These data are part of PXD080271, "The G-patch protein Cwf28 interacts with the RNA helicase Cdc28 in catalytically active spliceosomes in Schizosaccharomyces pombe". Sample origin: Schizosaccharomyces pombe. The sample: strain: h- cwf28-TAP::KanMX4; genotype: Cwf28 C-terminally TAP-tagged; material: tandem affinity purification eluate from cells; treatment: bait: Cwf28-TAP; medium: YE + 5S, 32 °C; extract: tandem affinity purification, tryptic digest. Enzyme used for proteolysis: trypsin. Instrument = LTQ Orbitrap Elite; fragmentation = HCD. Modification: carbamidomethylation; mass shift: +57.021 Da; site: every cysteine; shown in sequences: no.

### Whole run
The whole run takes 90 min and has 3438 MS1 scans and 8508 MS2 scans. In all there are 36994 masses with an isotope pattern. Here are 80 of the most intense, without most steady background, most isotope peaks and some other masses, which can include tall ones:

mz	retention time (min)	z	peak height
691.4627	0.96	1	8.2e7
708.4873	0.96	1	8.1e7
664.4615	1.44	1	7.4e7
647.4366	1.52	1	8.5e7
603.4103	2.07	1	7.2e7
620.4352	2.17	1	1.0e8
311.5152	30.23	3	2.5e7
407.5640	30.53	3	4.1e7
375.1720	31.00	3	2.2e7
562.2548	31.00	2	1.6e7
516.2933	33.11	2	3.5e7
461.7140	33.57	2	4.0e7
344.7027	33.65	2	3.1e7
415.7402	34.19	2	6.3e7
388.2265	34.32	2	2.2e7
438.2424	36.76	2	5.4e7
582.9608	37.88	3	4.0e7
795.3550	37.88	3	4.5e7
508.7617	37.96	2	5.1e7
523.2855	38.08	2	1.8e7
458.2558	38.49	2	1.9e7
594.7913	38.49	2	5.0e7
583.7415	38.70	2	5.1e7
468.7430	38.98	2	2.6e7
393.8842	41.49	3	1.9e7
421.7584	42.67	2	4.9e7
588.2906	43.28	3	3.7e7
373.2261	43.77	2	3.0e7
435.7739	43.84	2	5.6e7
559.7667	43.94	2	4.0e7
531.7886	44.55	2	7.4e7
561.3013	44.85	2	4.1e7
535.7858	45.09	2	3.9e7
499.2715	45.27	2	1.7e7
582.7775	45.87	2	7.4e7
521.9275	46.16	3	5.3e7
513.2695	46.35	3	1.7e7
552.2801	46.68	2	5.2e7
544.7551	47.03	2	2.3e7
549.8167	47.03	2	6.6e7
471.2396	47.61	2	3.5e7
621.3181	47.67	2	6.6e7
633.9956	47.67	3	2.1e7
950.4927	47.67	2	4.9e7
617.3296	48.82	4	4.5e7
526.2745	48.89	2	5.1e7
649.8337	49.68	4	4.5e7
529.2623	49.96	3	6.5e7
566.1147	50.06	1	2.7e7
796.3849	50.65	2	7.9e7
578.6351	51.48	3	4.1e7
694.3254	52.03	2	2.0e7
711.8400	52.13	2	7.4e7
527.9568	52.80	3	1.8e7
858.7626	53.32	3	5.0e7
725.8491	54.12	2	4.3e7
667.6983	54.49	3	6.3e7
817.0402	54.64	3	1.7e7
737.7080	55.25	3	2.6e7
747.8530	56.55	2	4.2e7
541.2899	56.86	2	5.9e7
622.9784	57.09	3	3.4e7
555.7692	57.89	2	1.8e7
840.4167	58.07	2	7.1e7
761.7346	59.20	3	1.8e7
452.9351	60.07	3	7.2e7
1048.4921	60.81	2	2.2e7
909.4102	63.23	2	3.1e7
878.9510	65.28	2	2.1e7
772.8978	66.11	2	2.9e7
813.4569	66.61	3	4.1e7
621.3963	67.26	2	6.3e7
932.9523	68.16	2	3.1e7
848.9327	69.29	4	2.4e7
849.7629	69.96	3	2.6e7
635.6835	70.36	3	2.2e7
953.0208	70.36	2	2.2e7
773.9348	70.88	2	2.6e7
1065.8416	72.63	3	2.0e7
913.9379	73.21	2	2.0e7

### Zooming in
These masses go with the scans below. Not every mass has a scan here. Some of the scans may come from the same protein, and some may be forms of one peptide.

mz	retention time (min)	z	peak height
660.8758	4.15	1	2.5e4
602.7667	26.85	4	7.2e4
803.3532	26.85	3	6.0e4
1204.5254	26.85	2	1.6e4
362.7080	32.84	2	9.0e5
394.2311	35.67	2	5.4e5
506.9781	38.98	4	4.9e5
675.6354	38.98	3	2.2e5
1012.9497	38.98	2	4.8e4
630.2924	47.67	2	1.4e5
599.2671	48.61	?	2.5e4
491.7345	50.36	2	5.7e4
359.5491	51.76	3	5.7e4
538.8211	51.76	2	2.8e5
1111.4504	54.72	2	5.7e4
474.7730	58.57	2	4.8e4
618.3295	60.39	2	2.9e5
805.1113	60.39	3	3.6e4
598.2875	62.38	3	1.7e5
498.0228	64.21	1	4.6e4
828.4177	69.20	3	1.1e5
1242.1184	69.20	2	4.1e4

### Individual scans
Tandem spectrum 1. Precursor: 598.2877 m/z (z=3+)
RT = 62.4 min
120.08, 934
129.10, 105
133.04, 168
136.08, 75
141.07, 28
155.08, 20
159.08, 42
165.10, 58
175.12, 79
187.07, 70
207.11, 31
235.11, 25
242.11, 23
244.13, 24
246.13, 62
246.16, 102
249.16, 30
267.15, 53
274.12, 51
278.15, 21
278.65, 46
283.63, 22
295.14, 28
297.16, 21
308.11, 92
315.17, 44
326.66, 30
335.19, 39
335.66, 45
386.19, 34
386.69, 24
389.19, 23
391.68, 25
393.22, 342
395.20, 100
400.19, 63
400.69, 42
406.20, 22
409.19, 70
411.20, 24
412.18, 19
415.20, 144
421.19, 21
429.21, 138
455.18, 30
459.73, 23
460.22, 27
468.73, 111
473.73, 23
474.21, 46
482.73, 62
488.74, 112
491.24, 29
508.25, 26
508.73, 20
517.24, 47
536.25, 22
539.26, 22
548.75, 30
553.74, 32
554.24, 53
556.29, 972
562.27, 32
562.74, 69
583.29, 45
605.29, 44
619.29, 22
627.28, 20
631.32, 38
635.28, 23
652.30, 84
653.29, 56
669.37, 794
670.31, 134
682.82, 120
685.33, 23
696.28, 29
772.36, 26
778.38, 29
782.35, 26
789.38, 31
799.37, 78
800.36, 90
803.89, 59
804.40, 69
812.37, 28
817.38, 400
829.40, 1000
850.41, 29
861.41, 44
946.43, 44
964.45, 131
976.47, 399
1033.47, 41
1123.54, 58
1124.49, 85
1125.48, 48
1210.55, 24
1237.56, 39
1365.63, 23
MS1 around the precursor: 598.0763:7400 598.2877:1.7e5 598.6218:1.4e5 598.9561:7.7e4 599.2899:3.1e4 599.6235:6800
Interpretation: ADKNPGSFFCLYFAR
ID confidence: 0.99
Source protein: Pre-mRNA-splicing factor cwf2 (cwf2, P87126)
Assignments:
imm. F	120.08
imm. C(cam)	133.04
imm. Y	136.08
int. PG	155.08
a2	159.08
y1	175.12
b2	187.07
int. SF-CO	207.11
int. SF	235.11
int. PGS	242.11
int. DK	244.13
int. CL-CO	246.13
y2	246.16
int. FF-CO	267.15
int. CL	274.12
y4^2	278.65
b6-NH3^2	283.63
int. FF	295.14
b3-H2O	297.16
int. FC	308.11
b3	315.17
b7-H2O^2	326.66
y5^2	335.19
b7^2	335.66
y3	393.22
b8-H2O^2	400.19
b8^2	409.19
b4-H2O	411.20
b4-NH3	412.18
y6^2	415.20
int. FCL	421.19
b4	429.21
int. FFC	455.18
b9-H2O^2	473.73
b9-NH3^2	474.21
b9^2	482.73
y7^2	488.74
b5-H2O	508.25
int. PGSFF	536.25
y4-NH3	539.26
b10-H2O^2	553.74
b10-NH3^2	554.24
y4	556.29
y8^2	562.27
b10^2	562.74
b6	583.29
b11^2	619.29
b7-H2O	652.30
b7-NH3	653.29
y5	669.37
b7	670.31
y11^2	682.82
int. PGSFFC	696.28
a8	789.38
b8-H2O	799.37
b8-NH3	800.36
y13^2	803.89
y13^2 M+1	804.40
y6-NH3	812.37
b8	817.38
y6	829.40
y14^2	861.41
b9-H2O	946.43
b9	964.45
y7	976.47
y8	1123.54
b11	1237.56

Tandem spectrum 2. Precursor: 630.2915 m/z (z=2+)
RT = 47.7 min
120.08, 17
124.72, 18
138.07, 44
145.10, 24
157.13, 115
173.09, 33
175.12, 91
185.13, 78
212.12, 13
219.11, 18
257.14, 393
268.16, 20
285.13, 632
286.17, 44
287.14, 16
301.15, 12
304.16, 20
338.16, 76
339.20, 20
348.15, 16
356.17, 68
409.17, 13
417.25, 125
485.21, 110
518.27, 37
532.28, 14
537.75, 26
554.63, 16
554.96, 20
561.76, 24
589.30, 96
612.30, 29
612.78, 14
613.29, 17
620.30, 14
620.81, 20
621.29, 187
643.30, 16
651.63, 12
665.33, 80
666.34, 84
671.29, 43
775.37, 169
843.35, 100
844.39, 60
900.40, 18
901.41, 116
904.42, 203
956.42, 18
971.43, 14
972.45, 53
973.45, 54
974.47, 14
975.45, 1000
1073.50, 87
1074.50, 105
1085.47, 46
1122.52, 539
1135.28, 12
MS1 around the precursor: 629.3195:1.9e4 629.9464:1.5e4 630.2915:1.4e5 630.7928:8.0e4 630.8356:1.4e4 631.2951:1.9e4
Interpretation: HFAEWGDIER
ID confidence: 0.99
Source protein: Pre-mRNA-splicing factor cwf2 (cwf2, P87126)
Assignments:
imm. F	120.08
y1	175.12
int. FA	219.11
a2	257.14
b2	285.13
y2-NH3	287.14
y2	304.16
b3-H2O	338.16
int. FAE	348.15
b3	356.17
y3	417.25
b4	485.21
y4	532.28
y9^2	561.76
y5	589.30
precursor-H2O^2	621.29
a5	643.30
b5	671.29
y6	775.37
b7	843.35
y7	904.42
b8	956.42
y8	975.45
b9	1085.47
y9	1122.52

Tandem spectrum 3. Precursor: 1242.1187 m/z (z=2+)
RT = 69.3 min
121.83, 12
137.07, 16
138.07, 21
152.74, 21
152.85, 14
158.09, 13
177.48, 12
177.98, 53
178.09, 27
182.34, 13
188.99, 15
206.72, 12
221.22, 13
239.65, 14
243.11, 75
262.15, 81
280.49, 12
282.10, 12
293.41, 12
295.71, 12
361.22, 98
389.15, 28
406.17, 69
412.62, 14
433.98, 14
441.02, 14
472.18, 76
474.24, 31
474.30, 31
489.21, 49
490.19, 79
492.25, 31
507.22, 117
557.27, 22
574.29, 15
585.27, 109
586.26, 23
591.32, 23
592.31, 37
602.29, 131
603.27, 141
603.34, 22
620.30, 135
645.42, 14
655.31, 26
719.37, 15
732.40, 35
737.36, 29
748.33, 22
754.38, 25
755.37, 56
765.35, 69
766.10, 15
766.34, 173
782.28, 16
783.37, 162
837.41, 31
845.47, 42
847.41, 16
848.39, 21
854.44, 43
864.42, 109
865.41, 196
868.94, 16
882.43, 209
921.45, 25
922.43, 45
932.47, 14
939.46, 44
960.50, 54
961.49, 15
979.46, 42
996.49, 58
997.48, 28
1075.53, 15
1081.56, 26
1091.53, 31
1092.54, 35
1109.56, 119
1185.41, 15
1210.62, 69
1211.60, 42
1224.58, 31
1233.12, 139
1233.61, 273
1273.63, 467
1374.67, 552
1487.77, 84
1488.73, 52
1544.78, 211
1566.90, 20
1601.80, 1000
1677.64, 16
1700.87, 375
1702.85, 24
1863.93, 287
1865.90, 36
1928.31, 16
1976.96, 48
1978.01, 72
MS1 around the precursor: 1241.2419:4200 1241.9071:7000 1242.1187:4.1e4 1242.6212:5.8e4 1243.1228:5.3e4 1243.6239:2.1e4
Interpretation: QNYTLYVGGITPTDDIEEIVSR
ID confidence: 0.99
Source protein: Pre-mRNA-splicing factor cwf2 (cwf2, P87126)
Assignments:
b2	243.11
y2	262.15
y3	361.22
b3-NH3	389.15
b3	406.17
y4	474.30
b4-H2O	489.21
b4-NH3	490.19
b4	507.22
a5	592.31
b5-H2O	602.29
b5-NH3	603.27
y5	603.34
b5	620.30
y6	732.40
a6	755.37
b6-H2O	765.35
b6-NH3	766.34
b6	783.37
y7	845.47
a7	854.44
b7-H2O	864.42
b7-NH3	865.41
b7	882.43
b8-H2O	921.45
b8-NH3	922.43
y17^2	932.47
b8	939.46
y8	960.50
y9	1075.53
b10-NH3	1092.54
b10	1109.56
b11	1210.62
precursor-H2O^2	1233.12
precursor-NH3^2	1233.61
y11	1273.63
y12	1374.67
y14	1544.78
y15	1601.80
y16	1700.87
y17	1863.93

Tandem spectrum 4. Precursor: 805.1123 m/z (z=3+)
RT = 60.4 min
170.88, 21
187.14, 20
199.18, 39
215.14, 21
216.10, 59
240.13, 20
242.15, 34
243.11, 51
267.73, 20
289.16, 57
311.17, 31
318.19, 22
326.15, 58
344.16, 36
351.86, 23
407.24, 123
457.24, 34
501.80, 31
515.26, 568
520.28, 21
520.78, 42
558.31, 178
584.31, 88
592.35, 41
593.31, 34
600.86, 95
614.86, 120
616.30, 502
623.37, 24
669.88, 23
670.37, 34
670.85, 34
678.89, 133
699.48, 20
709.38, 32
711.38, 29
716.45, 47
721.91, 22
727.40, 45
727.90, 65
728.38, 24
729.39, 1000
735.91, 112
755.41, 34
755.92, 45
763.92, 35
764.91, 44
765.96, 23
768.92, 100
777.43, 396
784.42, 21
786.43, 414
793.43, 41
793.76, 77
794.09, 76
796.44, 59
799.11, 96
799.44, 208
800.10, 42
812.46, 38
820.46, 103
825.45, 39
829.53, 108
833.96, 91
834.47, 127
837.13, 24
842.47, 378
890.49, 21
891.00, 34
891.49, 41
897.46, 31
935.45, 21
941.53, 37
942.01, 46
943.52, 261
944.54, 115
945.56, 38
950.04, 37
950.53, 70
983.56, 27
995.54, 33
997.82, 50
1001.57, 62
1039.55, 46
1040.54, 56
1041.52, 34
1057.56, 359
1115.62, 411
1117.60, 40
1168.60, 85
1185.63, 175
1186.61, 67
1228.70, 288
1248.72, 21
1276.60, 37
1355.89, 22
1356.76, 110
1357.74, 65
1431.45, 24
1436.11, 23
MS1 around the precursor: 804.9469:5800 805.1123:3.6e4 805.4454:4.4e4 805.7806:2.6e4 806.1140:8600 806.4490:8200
Interpretation: VGIHPVLLDGNIQNTILTPENR
ID confidence: 0.99
Source protein: U4/U5/U6 small nuclear ribonucleoprotein prp3 (prp3, Q09856)
Assignments:
int. TI-CO	187.14
int. TI	215.14
int. NT	216.10
int. QN	243.11
y2	289.16
int. QNT-H2O	326.15
int. QNT	344.16
b4	407.24
int. IQNT	457.24
y4	515.26
y9-H2O^2	520.28
b11^2	558.31
y10-H2O^2	584.31
y10^2	593.31
b12^2	614.86
y5	616.30
b13-H2O^2	669.88
b13-NH3^2	670.37
b13^2	678.89
y6-H2O	711.38
b7	716.45
b14-NH3^2	727.40
b14-NH3^2 M+1	727.90
y6	729.39
b14^2	735.91
b15-H2O^2	777.43
b15^2	786.43
precursor-H2O^3	799.11
precursor-NH3^3	799.44
y7-NH3	825.45
b8	829.53
b16-H2O^2	833.96
b16-NH3^2	834.47
y7	842.47
b17-NH3^2	891.00
b18-NH3^2	941.53
y8	943.52
b18^2	950.04
b18^2 M+1	950.53
b10-H2O	983.56
y18-NH3^2	995.54
b10	1001.57
y9-H2O	1039.55
y9-NH3	1040.54
y9	1057.56
b11	1115.62
y10-NH3	1168.60
y10	1185.63
b12	1228.70
b13	1356.76

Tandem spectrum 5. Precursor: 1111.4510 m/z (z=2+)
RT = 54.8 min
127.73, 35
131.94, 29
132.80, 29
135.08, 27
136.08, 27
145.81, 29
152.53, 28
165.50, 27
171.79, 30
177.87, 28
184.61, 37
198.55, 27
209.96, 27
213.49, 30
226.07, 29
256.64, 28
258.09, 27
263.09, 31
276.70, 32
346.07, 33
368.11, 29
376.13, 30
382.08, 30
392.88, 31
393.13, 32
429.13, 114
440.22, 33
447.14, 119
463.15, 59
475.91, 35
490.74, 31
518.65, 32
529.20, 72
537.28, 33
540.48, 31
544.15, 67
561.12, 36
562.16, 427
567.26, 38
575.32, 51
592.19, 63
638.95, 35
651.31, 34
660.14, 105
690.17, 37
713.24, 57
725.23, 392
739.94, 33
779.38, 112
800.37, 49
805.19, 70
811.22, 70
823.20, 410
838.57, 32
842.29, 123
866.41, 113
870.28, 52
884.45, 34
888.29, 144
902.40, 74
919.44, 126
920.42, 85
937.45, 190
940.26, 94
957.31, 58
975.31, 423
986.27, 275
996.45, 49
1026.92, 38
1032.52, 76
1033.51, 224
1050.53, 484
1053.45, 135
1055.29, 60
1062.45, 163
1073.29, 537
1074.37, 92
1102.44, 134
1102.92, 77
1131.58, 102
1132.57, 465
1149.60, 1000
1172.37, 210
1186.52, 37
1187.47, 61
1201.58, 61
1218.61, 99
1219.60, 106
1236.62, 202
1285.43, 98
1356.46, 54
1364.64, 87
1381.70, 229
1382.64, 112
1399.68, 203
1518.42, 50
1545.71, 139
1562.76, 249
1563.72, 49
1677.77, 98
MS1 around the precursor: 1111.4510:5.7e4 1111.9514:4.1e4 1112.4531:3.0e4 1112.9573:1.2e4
Interpretation: QAVHTNQSALVSYYDS[+79.9663]DED
ID confidence: 0.95
Source protein: Pre-mRNA-splicing factor cwf2 (cwf2, P87126)
Assignments:
imm. Y	136.08
y2	263.09
y4-H3PO4	447.14
b5	537.28
int. YDS[+79.9663]D	561.12
y5-H3PO4	562.16
b11^2	575.32
b6	651.31
y5	660.14
y6-H3PO4	725.23
b7	779.38
y6-H2O	805.19
y6	823.20
b8	866.41
y7-H3PO4	888.29
b9-H2O	919.44
b9-NH3	920.42
b9	937.45
y8-H3PO4	975.31
y7	986.27
b10-H2O	1032.52
b10-NH3	1033.51
b10	1050.53
y8-H2O	1055.29
precursor-H3PO4^2	1062.45
y8	1073.29
y9-H3PO4	1074.37
precursor-H2O^2	1102.44
precursor-NH3^2	1102.92
b11-H2O	1131.58
b11-NH3	1132.57
b11	1149.60
y9	1172.37
y10-H3PO4	1187.47
b12-H2O	1218.61
b12-NH3	1219.60
b12	1236.62
y10	1285.43
b13-H2O	1381.70
b13-NH3	1382.64
b13	1399.68
b14-NH3	1545.71
b14	1562.76
b15	1677.77

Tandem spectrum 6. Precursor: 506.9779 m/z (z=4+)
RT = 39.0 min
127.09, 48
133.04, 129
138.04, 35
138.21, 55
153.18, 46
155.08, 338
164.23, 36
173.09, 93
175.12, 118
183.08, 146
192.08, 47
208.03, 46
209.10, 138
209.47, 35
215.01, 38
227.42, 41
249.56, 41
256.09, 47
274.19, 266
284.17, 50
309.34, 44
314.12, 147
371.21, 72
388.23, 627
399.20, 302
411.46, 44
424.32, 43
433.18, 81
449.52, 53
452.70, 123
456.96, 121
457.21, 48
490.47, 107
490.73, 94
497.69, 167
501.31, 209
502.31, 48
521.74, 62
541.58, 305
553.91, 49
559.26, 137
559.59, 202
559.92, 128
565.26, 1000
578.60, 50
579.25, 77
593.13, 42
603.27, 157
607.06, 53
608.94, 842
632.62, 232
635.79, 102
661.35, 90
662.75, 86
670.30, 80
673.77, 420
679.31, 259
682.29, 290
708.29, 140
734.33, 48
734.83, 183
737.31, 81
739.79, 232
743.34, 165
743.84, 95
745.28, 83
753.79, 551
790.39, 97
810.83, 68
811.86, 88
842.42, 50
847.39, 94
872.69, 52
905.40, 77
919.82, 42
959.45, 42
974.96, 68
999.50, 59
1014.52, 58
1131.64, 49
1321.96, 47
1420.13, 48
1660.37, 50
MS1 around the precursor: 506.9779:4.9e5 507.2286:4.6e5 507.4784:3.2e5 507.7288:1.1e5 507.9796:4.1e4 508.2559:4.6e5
Interpretation: EAMAHQSLDHDECLNVR
ID confidence: 0.99
Source protein: Pre-mRNA-splicing factor cwf2 (cwf2, P87126)
Assignments:
imm. C(cam)	133.04
a2	173.09
y1	175.12
b2-H2O	183.08
int. AH	209.10
y2	274.19
b3-H2O	314.12
y3-NH3	371.21
y3	388.23
y15^4	456.96
y15^4 M+1	457.21
y4	501.31
y8^2	521.74
y13^3	541.58
y14^3	565.26
y9^2	579.25
y15^3	608.94
y16^3	632.62
y10^2	635.79
y5	661.35
y11-H2O^2	670.30
b12-H2O^2	673.77
y11^2	679.31
y12-H2O^2	734.33
y12-NH3^2	734.83
b7-H2O	737.31
y12^2	743.34
b13-H2O^2	753.79
y6	790.39
b14-NH3^2	810.83
y13^2	811.86
y14^2	847.39
y7	905.40

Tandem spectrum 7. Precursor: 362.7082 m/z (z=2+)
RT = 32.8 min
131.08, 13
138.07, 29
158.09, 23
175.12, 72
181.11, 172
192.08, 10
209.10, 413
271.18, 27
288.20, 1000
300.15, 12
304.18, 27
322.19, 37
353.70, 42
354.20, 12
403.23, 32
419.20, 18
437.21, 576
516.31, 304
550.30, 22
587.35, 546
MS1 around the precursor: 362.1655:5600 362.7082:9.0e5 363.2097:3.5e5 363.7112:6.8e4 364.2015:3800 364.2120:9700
Interpretation: HAQAVAK
ID confidence: 0.25
Source protein: ATP synthase subunit d, mitochondrial (atp7, O94390), if the peptide is right
Assignments:
a2	181.11
b2	209.10
precursor-H2O^2	353.70
precursor-NH3^2	354.20
y5	516.31
y6	587.35

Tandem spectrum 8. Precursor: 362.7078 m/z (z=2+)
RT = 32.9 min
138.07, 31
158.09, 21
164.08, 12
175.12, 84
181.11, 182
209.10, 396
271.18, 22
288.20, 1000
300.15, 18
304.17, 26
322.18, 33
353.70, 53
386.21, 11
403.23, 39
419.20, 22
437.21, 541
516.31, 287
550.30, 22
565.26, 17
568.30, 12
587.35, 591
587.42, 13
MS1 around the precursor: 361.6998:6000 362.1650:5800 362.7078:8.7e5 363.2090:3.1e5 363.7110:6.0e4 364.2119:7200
Interpretation: not identified

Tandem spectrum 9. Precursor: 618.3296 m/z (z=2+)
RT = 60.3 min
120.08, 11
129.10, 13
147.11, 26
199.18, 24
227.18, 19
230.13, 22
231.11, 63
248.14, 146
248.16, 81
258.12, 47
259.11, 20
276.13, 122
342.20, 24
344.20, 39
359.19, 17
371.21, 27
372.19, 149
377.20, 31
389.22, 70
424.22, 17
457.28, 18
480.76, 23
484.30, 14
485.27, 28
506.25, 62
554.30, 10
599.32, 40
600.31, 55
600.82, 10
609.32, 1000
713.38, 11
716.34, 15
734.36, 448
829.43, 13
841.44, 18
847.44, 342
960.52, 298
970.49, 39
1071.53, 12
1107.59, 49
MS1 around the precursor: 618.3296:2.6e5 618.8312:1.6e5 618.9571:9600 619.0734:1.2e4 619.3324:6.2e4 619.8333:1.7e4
Interpretation: QFLLDLEETK
ID confidence: 0.99
Source protein: Pre-mRNA-splicing factor cwf2 (cwf2, P87126)
Assignments:
imm. F	120.08
y1-H2O	129.10
y1	147.11
int. LL-CO	199.18
int. LL	227.18
a2	248.14
y2	248.16
b2-H2O	258.12
b2-NH3	259.11
b2	276.13
int. LLD	342.20
y3-H2O	359.19
b3-H2O	371.21
b3-NH3	372.19
y3	377.20
b3	389.22
y7^2	424.22
y8^2	480.76
b4-H2O	484.30
b4-NH3	485.27
y4	506.25
y9^2	554.30
b5-H2O	599.32
b5-NH3	600.31
precursor-H2O^2	609.32
b6-NH3	713.38
y6-H2O	716.34
y6	734.36
y7-H2O	829.43
b7-H2O	841.44
y7	847.44
y8	960.52
b8-H2O	970.49
b9-H2O	1071.53
y9	1107.59

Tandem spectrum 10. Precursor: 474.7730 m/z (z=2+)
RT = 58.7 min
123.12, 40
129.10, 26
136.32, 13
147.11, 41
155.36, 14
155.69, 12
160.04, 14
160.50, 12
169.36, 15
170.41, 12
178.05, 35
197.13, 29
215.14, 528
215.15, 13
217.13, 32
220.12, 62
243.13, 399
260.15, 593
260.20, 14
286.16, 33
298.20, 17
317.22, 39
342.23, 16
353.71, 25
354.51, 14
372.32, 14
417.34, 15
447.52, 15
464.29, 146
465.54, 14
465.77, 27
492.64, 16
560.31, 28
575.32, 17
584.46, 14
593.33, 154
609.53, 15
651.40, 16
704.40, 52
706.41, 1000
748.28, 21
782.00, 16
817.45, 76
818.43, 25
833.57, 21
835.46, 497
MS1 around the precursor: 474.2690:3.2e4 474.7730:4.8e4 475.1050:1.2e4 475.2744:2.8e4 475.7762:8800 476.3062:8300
Interpretation: LELEFGLK
ID confidence: 0.99
Source protein: Pre-mRNA-splicing factor cwf2 (cwf2, P87126)
Assignments:
y1-H2O	129.10
y1	147.11
a2	215.14
b2	243.13
y2	260.20
y3	317.22
y6^2	353.71
y4	464.29
precursor-H2O^2	465.77
y5-H2O	575.32
y5	593.33
y6	706.41
y7-H2O	817.45
y7-NH3	818.43
y7	835.46

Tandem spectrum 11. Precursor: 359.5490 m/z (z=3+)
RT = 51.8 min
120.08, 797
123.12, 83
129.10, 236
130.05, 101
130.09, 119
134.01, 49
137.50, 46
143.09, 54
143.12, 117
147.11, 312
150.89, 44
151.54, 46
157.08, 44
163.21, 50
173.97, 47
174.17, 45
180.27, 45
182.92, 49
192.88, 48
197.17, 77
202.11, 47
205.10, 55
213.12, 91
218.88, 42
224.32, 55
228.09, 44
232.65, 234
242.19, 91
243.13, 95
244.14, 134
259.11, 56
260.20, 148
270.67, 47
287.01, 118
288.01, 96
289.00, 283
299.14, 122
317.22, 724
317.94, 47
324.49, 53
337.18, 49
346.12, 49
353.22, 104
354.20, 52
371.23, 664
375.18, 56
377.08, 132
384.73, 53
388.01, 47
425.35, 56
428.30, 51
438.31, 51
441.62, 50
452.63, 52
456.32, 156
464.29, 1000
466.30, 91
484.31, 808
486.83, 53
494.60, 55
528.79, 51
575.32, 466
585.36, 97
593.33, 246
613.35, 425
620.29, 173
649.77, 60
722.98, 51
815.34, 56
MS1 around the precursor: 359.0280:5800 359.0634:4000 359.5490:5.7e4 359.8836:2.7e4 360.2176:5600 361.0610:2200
Compared with scan 10, this peptide measures about 128.09 Da heavier. The peaks in common include that scan's y1, y2, y3, y4 and y5. Shifted by that mass: that scan's b2 to 371.23 (b3 here).
Interpretation: KLELEFGLK
ID confidence: 0.99
Source protein: Pre-mRNA-splicing factor cwf2 (cwf2, P87126)
Assignments:
imm. F	120.08
y1-H2O	129.10
y1-NH3	130.09
y1	147.11
int. FG	205.10
y4^2	232.65
b2	242.19
int. LE	243.13
y2	260.20
y3	317.22
b3-H2O	353.22
b3-NH3	354.20
b3	371.23
a4	456.32
y4	464.29
b4-H2O	466.30
b4	484.31
y5-H2O	575.32
a5	585.36
y5	593.33
b5	613.35

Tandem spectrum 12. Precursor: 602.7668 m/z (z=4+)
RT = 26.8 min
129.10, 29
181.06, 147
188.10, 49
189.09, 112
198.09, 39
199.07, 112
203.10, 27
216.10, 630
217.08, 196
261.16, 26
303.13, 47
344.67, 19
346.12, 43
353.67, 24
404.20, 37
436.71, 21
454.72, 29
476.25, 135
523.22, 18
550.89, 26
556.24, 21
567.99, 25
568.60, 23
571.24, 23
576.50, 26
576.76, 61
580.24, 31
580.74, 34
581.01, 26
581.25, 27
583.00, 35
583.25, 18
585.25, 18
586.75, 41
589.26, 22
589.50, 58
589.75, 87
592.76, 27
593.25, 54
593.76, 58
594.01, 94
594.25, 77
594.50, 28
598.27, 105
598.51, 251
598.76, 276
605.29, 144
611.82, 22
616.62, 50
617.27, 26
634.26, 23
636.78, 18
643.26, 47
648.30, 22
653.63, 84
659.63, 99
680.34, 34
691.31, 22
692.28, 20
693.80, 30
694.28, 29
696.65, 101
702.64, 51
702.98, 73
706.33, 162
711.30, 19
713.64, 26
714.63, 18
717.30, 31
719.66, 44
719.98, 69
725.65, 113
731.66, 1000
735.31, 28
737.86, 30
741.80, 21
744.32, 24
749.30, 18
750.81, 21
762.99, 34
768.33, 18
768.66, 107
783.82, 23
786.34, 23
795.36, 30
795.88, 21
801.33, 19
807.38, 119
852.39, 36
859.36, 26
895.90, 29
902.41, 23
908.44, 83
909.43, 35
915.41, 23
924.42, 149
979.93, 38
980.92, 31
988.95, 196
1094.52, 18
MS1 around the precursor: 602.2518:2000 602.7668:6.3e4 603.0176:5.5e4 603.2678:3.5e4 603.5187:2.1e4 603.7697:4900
Interpretation: SQSEEGSNDDHKSVTTTESQNK
ID confidence: 0.99
Source protein: Pre-mRNA-splicing factor cwf2 (cwf2, P87126)
Assignments:
y1-H2O	129.10
a2	188.10
int. SE-CO	189.09
b2-H2O	198.09
b2-NH3	199.07
int. TT	203.10
b2	216.10
int. SE	217.08
y2	261.16
b3	303.13
y6-H2O^2	344.67
int. SEE	346.12
y6^2	353.67
y7^2	404.20
y8^2	454.72
y4	476.25
y15^3	568.60
y21^4	581.01
y21^4 M+1	581.25
precursor-H2O^4	598.27
precursor-NH3^4	598.51
precursor-NH3^4 M+1	598.76
y5	605.29
y11^2	611.82
y17^3	616.62
y18^3	659.63
y12^2	680.34
b13-H2O^2	692.28
y19^3	702.64
y19^3 M+1	702.98
y6	706.33
y20^3	731.66
y13^2	737.86
b14-H2O^2	741.80
b14^2	750.81
b15^2	801.33
y7	807.38
y15^2	852.39
y16^2	895.90
y8	908.44
y17-H2O^2	915.41
y17^2	924.42
y18-H2O^2	979.93
y18^2	988.95
y10	1094.52

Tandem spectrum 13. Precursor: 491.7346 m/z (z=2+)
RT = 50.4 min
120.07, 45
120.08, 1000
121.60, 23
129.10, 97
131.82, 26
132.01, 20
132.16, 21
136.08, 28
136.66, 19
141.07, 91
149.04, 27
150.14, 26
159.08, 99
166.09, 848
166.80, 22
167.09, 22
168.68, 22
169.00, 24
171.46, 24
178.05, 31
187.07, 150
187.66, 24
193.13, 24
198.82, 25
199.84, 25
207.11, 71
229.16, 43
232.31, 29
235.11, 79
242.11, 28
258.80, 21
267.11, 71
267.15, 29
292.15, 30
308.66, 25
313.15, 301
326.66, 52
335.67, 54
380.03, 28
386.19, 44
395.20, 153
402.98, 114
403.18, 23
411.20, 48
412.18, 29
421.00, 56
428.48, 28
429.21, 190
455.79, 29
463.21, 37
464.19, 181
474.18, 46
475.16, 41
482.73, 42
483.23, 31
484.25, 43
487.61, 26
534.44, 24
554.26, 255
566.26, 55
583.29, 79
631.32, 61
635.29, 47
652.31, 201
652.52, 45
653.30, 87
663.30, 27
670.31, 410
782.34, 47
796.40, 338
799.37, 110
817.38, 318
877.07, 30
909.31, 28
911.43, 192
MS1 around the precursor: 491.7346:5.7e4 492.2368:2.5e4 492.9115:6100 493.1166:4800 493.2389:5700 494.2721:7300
Against scan 1, this peptide measures about 810.39 Da lighter. Shared peaks include scan 1's b2, b4, b6, b7, b7^2 and b8. Moved by the same mass: that scan's y7 to 166.09 (y1 here), y8 to 313.15 (y2 here).
Interpretation: ADKNPGSFF
ID confidence: 0.98
Source protein: Pre-mRNA-splicing factor cwf2 (cwf2, P87126)
Assignments:
imm. F	120.08
a2	159.08
y1	166.09
y1 M+1	167.09
b2	187.07
int. PGS	242.11
b6^2	292.15
y2	313.15
b7-H2O^2	326.66
b7^2	335.67
b4-H2O	411.20
b4-NH3	412.18
b4	429.21
precursor-H2O^2	482.73
precursor-NH3^2	483.23
y5	554.26
b6-NH3	566.26
b6	583.29
b7-H2O	652.31
b7	670.31
y7	796.40
b8-H2O	799.37
b8	817.38
y8	911.43

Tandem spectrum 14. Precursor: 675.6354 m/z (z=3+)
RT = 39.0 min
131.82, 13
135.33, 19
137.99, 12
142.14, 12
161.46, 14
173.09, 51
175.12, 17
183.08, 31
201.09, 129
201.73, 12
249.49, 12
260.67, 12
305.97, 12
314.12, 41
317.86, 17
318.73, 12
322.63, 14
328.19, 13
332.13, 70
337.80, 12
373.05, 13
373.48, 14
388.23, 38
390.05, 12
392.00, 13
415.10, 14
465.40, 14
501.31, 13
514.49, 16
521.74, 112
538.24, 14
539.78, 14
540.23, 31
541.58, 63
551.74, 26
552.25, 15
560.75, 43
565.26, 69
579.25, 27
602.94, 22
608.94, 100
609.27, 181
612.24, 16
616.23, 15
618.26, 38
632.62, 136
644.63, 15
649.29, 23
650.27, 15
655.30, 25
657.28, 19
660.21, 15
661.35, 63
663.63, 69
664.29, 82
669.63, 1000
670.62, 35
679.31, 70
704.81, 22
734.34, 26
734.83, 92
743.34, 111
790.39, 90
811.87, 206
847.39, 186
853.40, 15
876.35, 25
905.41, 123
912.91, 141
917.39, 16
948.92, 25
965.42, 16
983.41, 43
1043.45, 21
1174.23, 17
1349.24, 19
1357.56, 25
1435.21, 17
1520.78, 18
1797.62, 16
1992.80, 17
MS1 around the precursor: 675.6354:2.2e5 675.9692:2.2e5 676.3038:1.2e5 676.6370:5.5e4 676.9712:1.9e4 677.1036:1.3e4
The same neutral mass as scan 6, in a different charge state and at about the same time. The peaks in common include scan 6's y9^2, y11^2, y12^2, y13^2, y14^2, y14^3, y15^3 and y16^3.
Interpretation: EAMAHQSLDHDECLNVR
ID confidence: 0.99
Source protein: Pre-mRNA-splicing factor cwf2 (cwf2, P87126)
Assignments:
a2	173.09
y1	175.12
b2-H2O	183.08
b2	201.09
b3-H2O	314.12
b3	332.13
y3	388.23
y4	501.31
y8^2	521.74
b5	540.23
b10-H2O^2	551.74
b10^2	560.75
y14^3	565.26
y9^2	579.25
y15^3	608.94
y15^3 M+1	609.27
b11^2	618.26
y16^3	632.62
b6-H2O	650.27
y5	661.35
precursor-H2O^3	669.63
y11^2	679.31
y12-H2O^2	734.34
y12-NH3^2	734.83
y12^2	743.34
y6	790.39
y13^2	811.87
y14^2	847.39
b15^2	876.35
y7	905.41
y15^2	912.91
b16-NH3^2	917.39
b9-H2O	965.42
b9	983.41

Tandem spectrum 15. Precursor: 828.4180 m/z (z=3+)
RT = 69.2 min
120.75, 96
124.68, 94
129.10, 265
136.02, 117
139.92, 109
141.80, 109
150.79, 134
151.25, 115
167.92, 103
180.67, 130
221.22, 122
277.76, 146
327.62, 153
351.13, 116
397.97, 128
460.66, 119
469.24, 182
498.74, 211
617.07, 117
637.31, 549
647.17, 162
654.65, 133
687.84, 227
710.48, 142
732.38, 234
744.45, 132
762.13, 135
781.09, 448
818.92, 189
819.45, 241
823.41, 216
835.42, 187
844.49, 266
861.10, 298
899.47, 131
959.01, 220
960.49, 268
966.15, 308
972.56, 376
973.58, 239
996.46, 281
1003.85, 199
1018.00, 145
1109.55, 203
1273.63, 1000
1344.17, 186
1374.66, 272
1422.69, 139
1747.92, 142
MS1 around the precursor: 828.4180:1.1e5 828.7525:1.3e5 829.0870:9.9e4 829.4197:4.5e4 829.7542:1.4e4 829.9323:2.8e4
The same neutral mass as scan 3, at another charge and at about the same time. Recurring here: scan 3's b10, y6, y8, y11 and y12.
Interpretation: QNYTLYVGGITPTDDIEEIVSR
ID confidence: 0.60
Source protein: Pre-mRNA-splicing factor cwf2 (cwf2, P87126), if the peptide is right
Assignments:
y11^2	637.31
y12^2	687.84
y6	732.38
y8	960.49
b9	996.46
b10	1109.55
y11	1273.63
y12	1374.66

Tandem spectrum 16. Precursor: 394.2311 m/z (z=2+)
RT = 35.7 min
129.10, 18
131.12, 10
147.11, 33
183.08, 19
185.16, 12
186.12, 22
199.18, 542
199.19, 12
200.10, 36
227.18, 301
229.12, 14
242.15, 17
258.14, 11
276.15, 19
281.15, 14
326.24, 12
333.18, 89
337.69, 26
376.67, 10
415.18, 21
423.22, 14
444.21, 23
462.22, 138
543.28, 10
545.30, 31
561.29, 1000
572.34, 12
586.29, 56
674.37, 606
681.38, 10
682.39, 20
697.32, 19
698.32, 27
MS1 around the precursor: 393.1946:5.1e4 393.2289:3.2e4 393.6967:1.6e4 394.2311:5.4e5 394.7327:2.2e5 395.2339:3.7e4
Interpretation: ILVEGEK
ID confidence: 0.99
Source protein: Pre-mRNA-splicing factor cwf2 (cwf2, P87126)
Assignments:
y1-H2O	129.10
y1	147.11
a2	199.18
b2	227.18
int. VE	229.12
y2-H2O	258.14
y2	276.15
y5^2	281.15
b3	326.24
y3	333.18
y6^2	337.69
int. VEGE	415.18
y4-H2O	444.21
y4	462.22
y5-H2O	543.28
y5	561.29
y6	674.37

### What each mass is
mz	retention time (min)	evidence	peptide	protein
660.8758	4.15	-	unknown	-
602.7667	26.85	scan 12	SQSEEGSNDDHKSVTTTESQNK	cwf2
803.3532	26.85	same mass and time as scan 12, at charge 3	SQSEEGSNDDHKSVTTTESQNK	cwf2
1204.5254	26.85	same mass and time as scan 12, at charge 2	SQSEEGSNDDHKSVTTTESQNK	cwf2
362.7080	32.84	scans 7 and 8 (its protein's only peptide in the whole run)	HAQAVAK (only a guess)	atp7, if the peptide is right (rests on one peptide)
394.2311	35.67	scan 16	ILVEGEK	cwf2
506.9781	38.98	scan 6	EAMAHQSLDHDECLNVR	cwf2
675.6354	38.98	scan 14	EAMAHQSLDHDECLNVR	cwf2
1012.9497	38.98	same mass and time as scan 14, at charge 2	EAMAHQSLDHDECLNVR	cwf2
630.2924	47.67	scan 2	HFAEWGDIER	cwf2
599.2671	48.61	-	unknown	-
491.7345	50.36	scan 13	ADKNPGSFF	cwf2
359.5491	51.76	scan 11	KLELEFGLK	cwf2
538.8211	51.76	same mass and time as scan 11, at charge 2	KLELEFGLK	cwf2
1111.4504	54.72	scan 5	QAVHTNQSALVSYYDS[+79.9663]DED	cwf2
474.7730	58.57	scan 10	LELEFGLK	cwf2
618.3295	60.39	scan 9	QFLLDLEETK	cwf2
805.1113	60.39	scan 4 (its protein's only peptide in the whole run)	VGIHPVLLDGNIQNTILTPENR	prp3 (rests on one peptide)
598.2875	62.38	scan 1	ADKNPGSFFCLYFAR	cwf2
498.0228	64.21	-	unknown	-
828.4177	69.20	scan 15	QNYTLYVGGITPTDDIEEIVSR (uncertain)	cwf2, if the peptide is right
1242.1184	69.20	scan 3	QNYTLYVGGITPTDDIEEIVSR	cwf2

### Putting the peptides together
- Scans 1, 2, 3, 5, 6, 9, 10, 11, 12, 13, 14 and 16: 11 peptides of Pre-mRNA-splicing factor cwf2 (cwf2, P87126). These scans cover residues 23-29, 108-122, 172-203, 228-244, 277-286, 296-304, 334-355 and 370-388 of its 388 residues. Scan 15 may belong here too.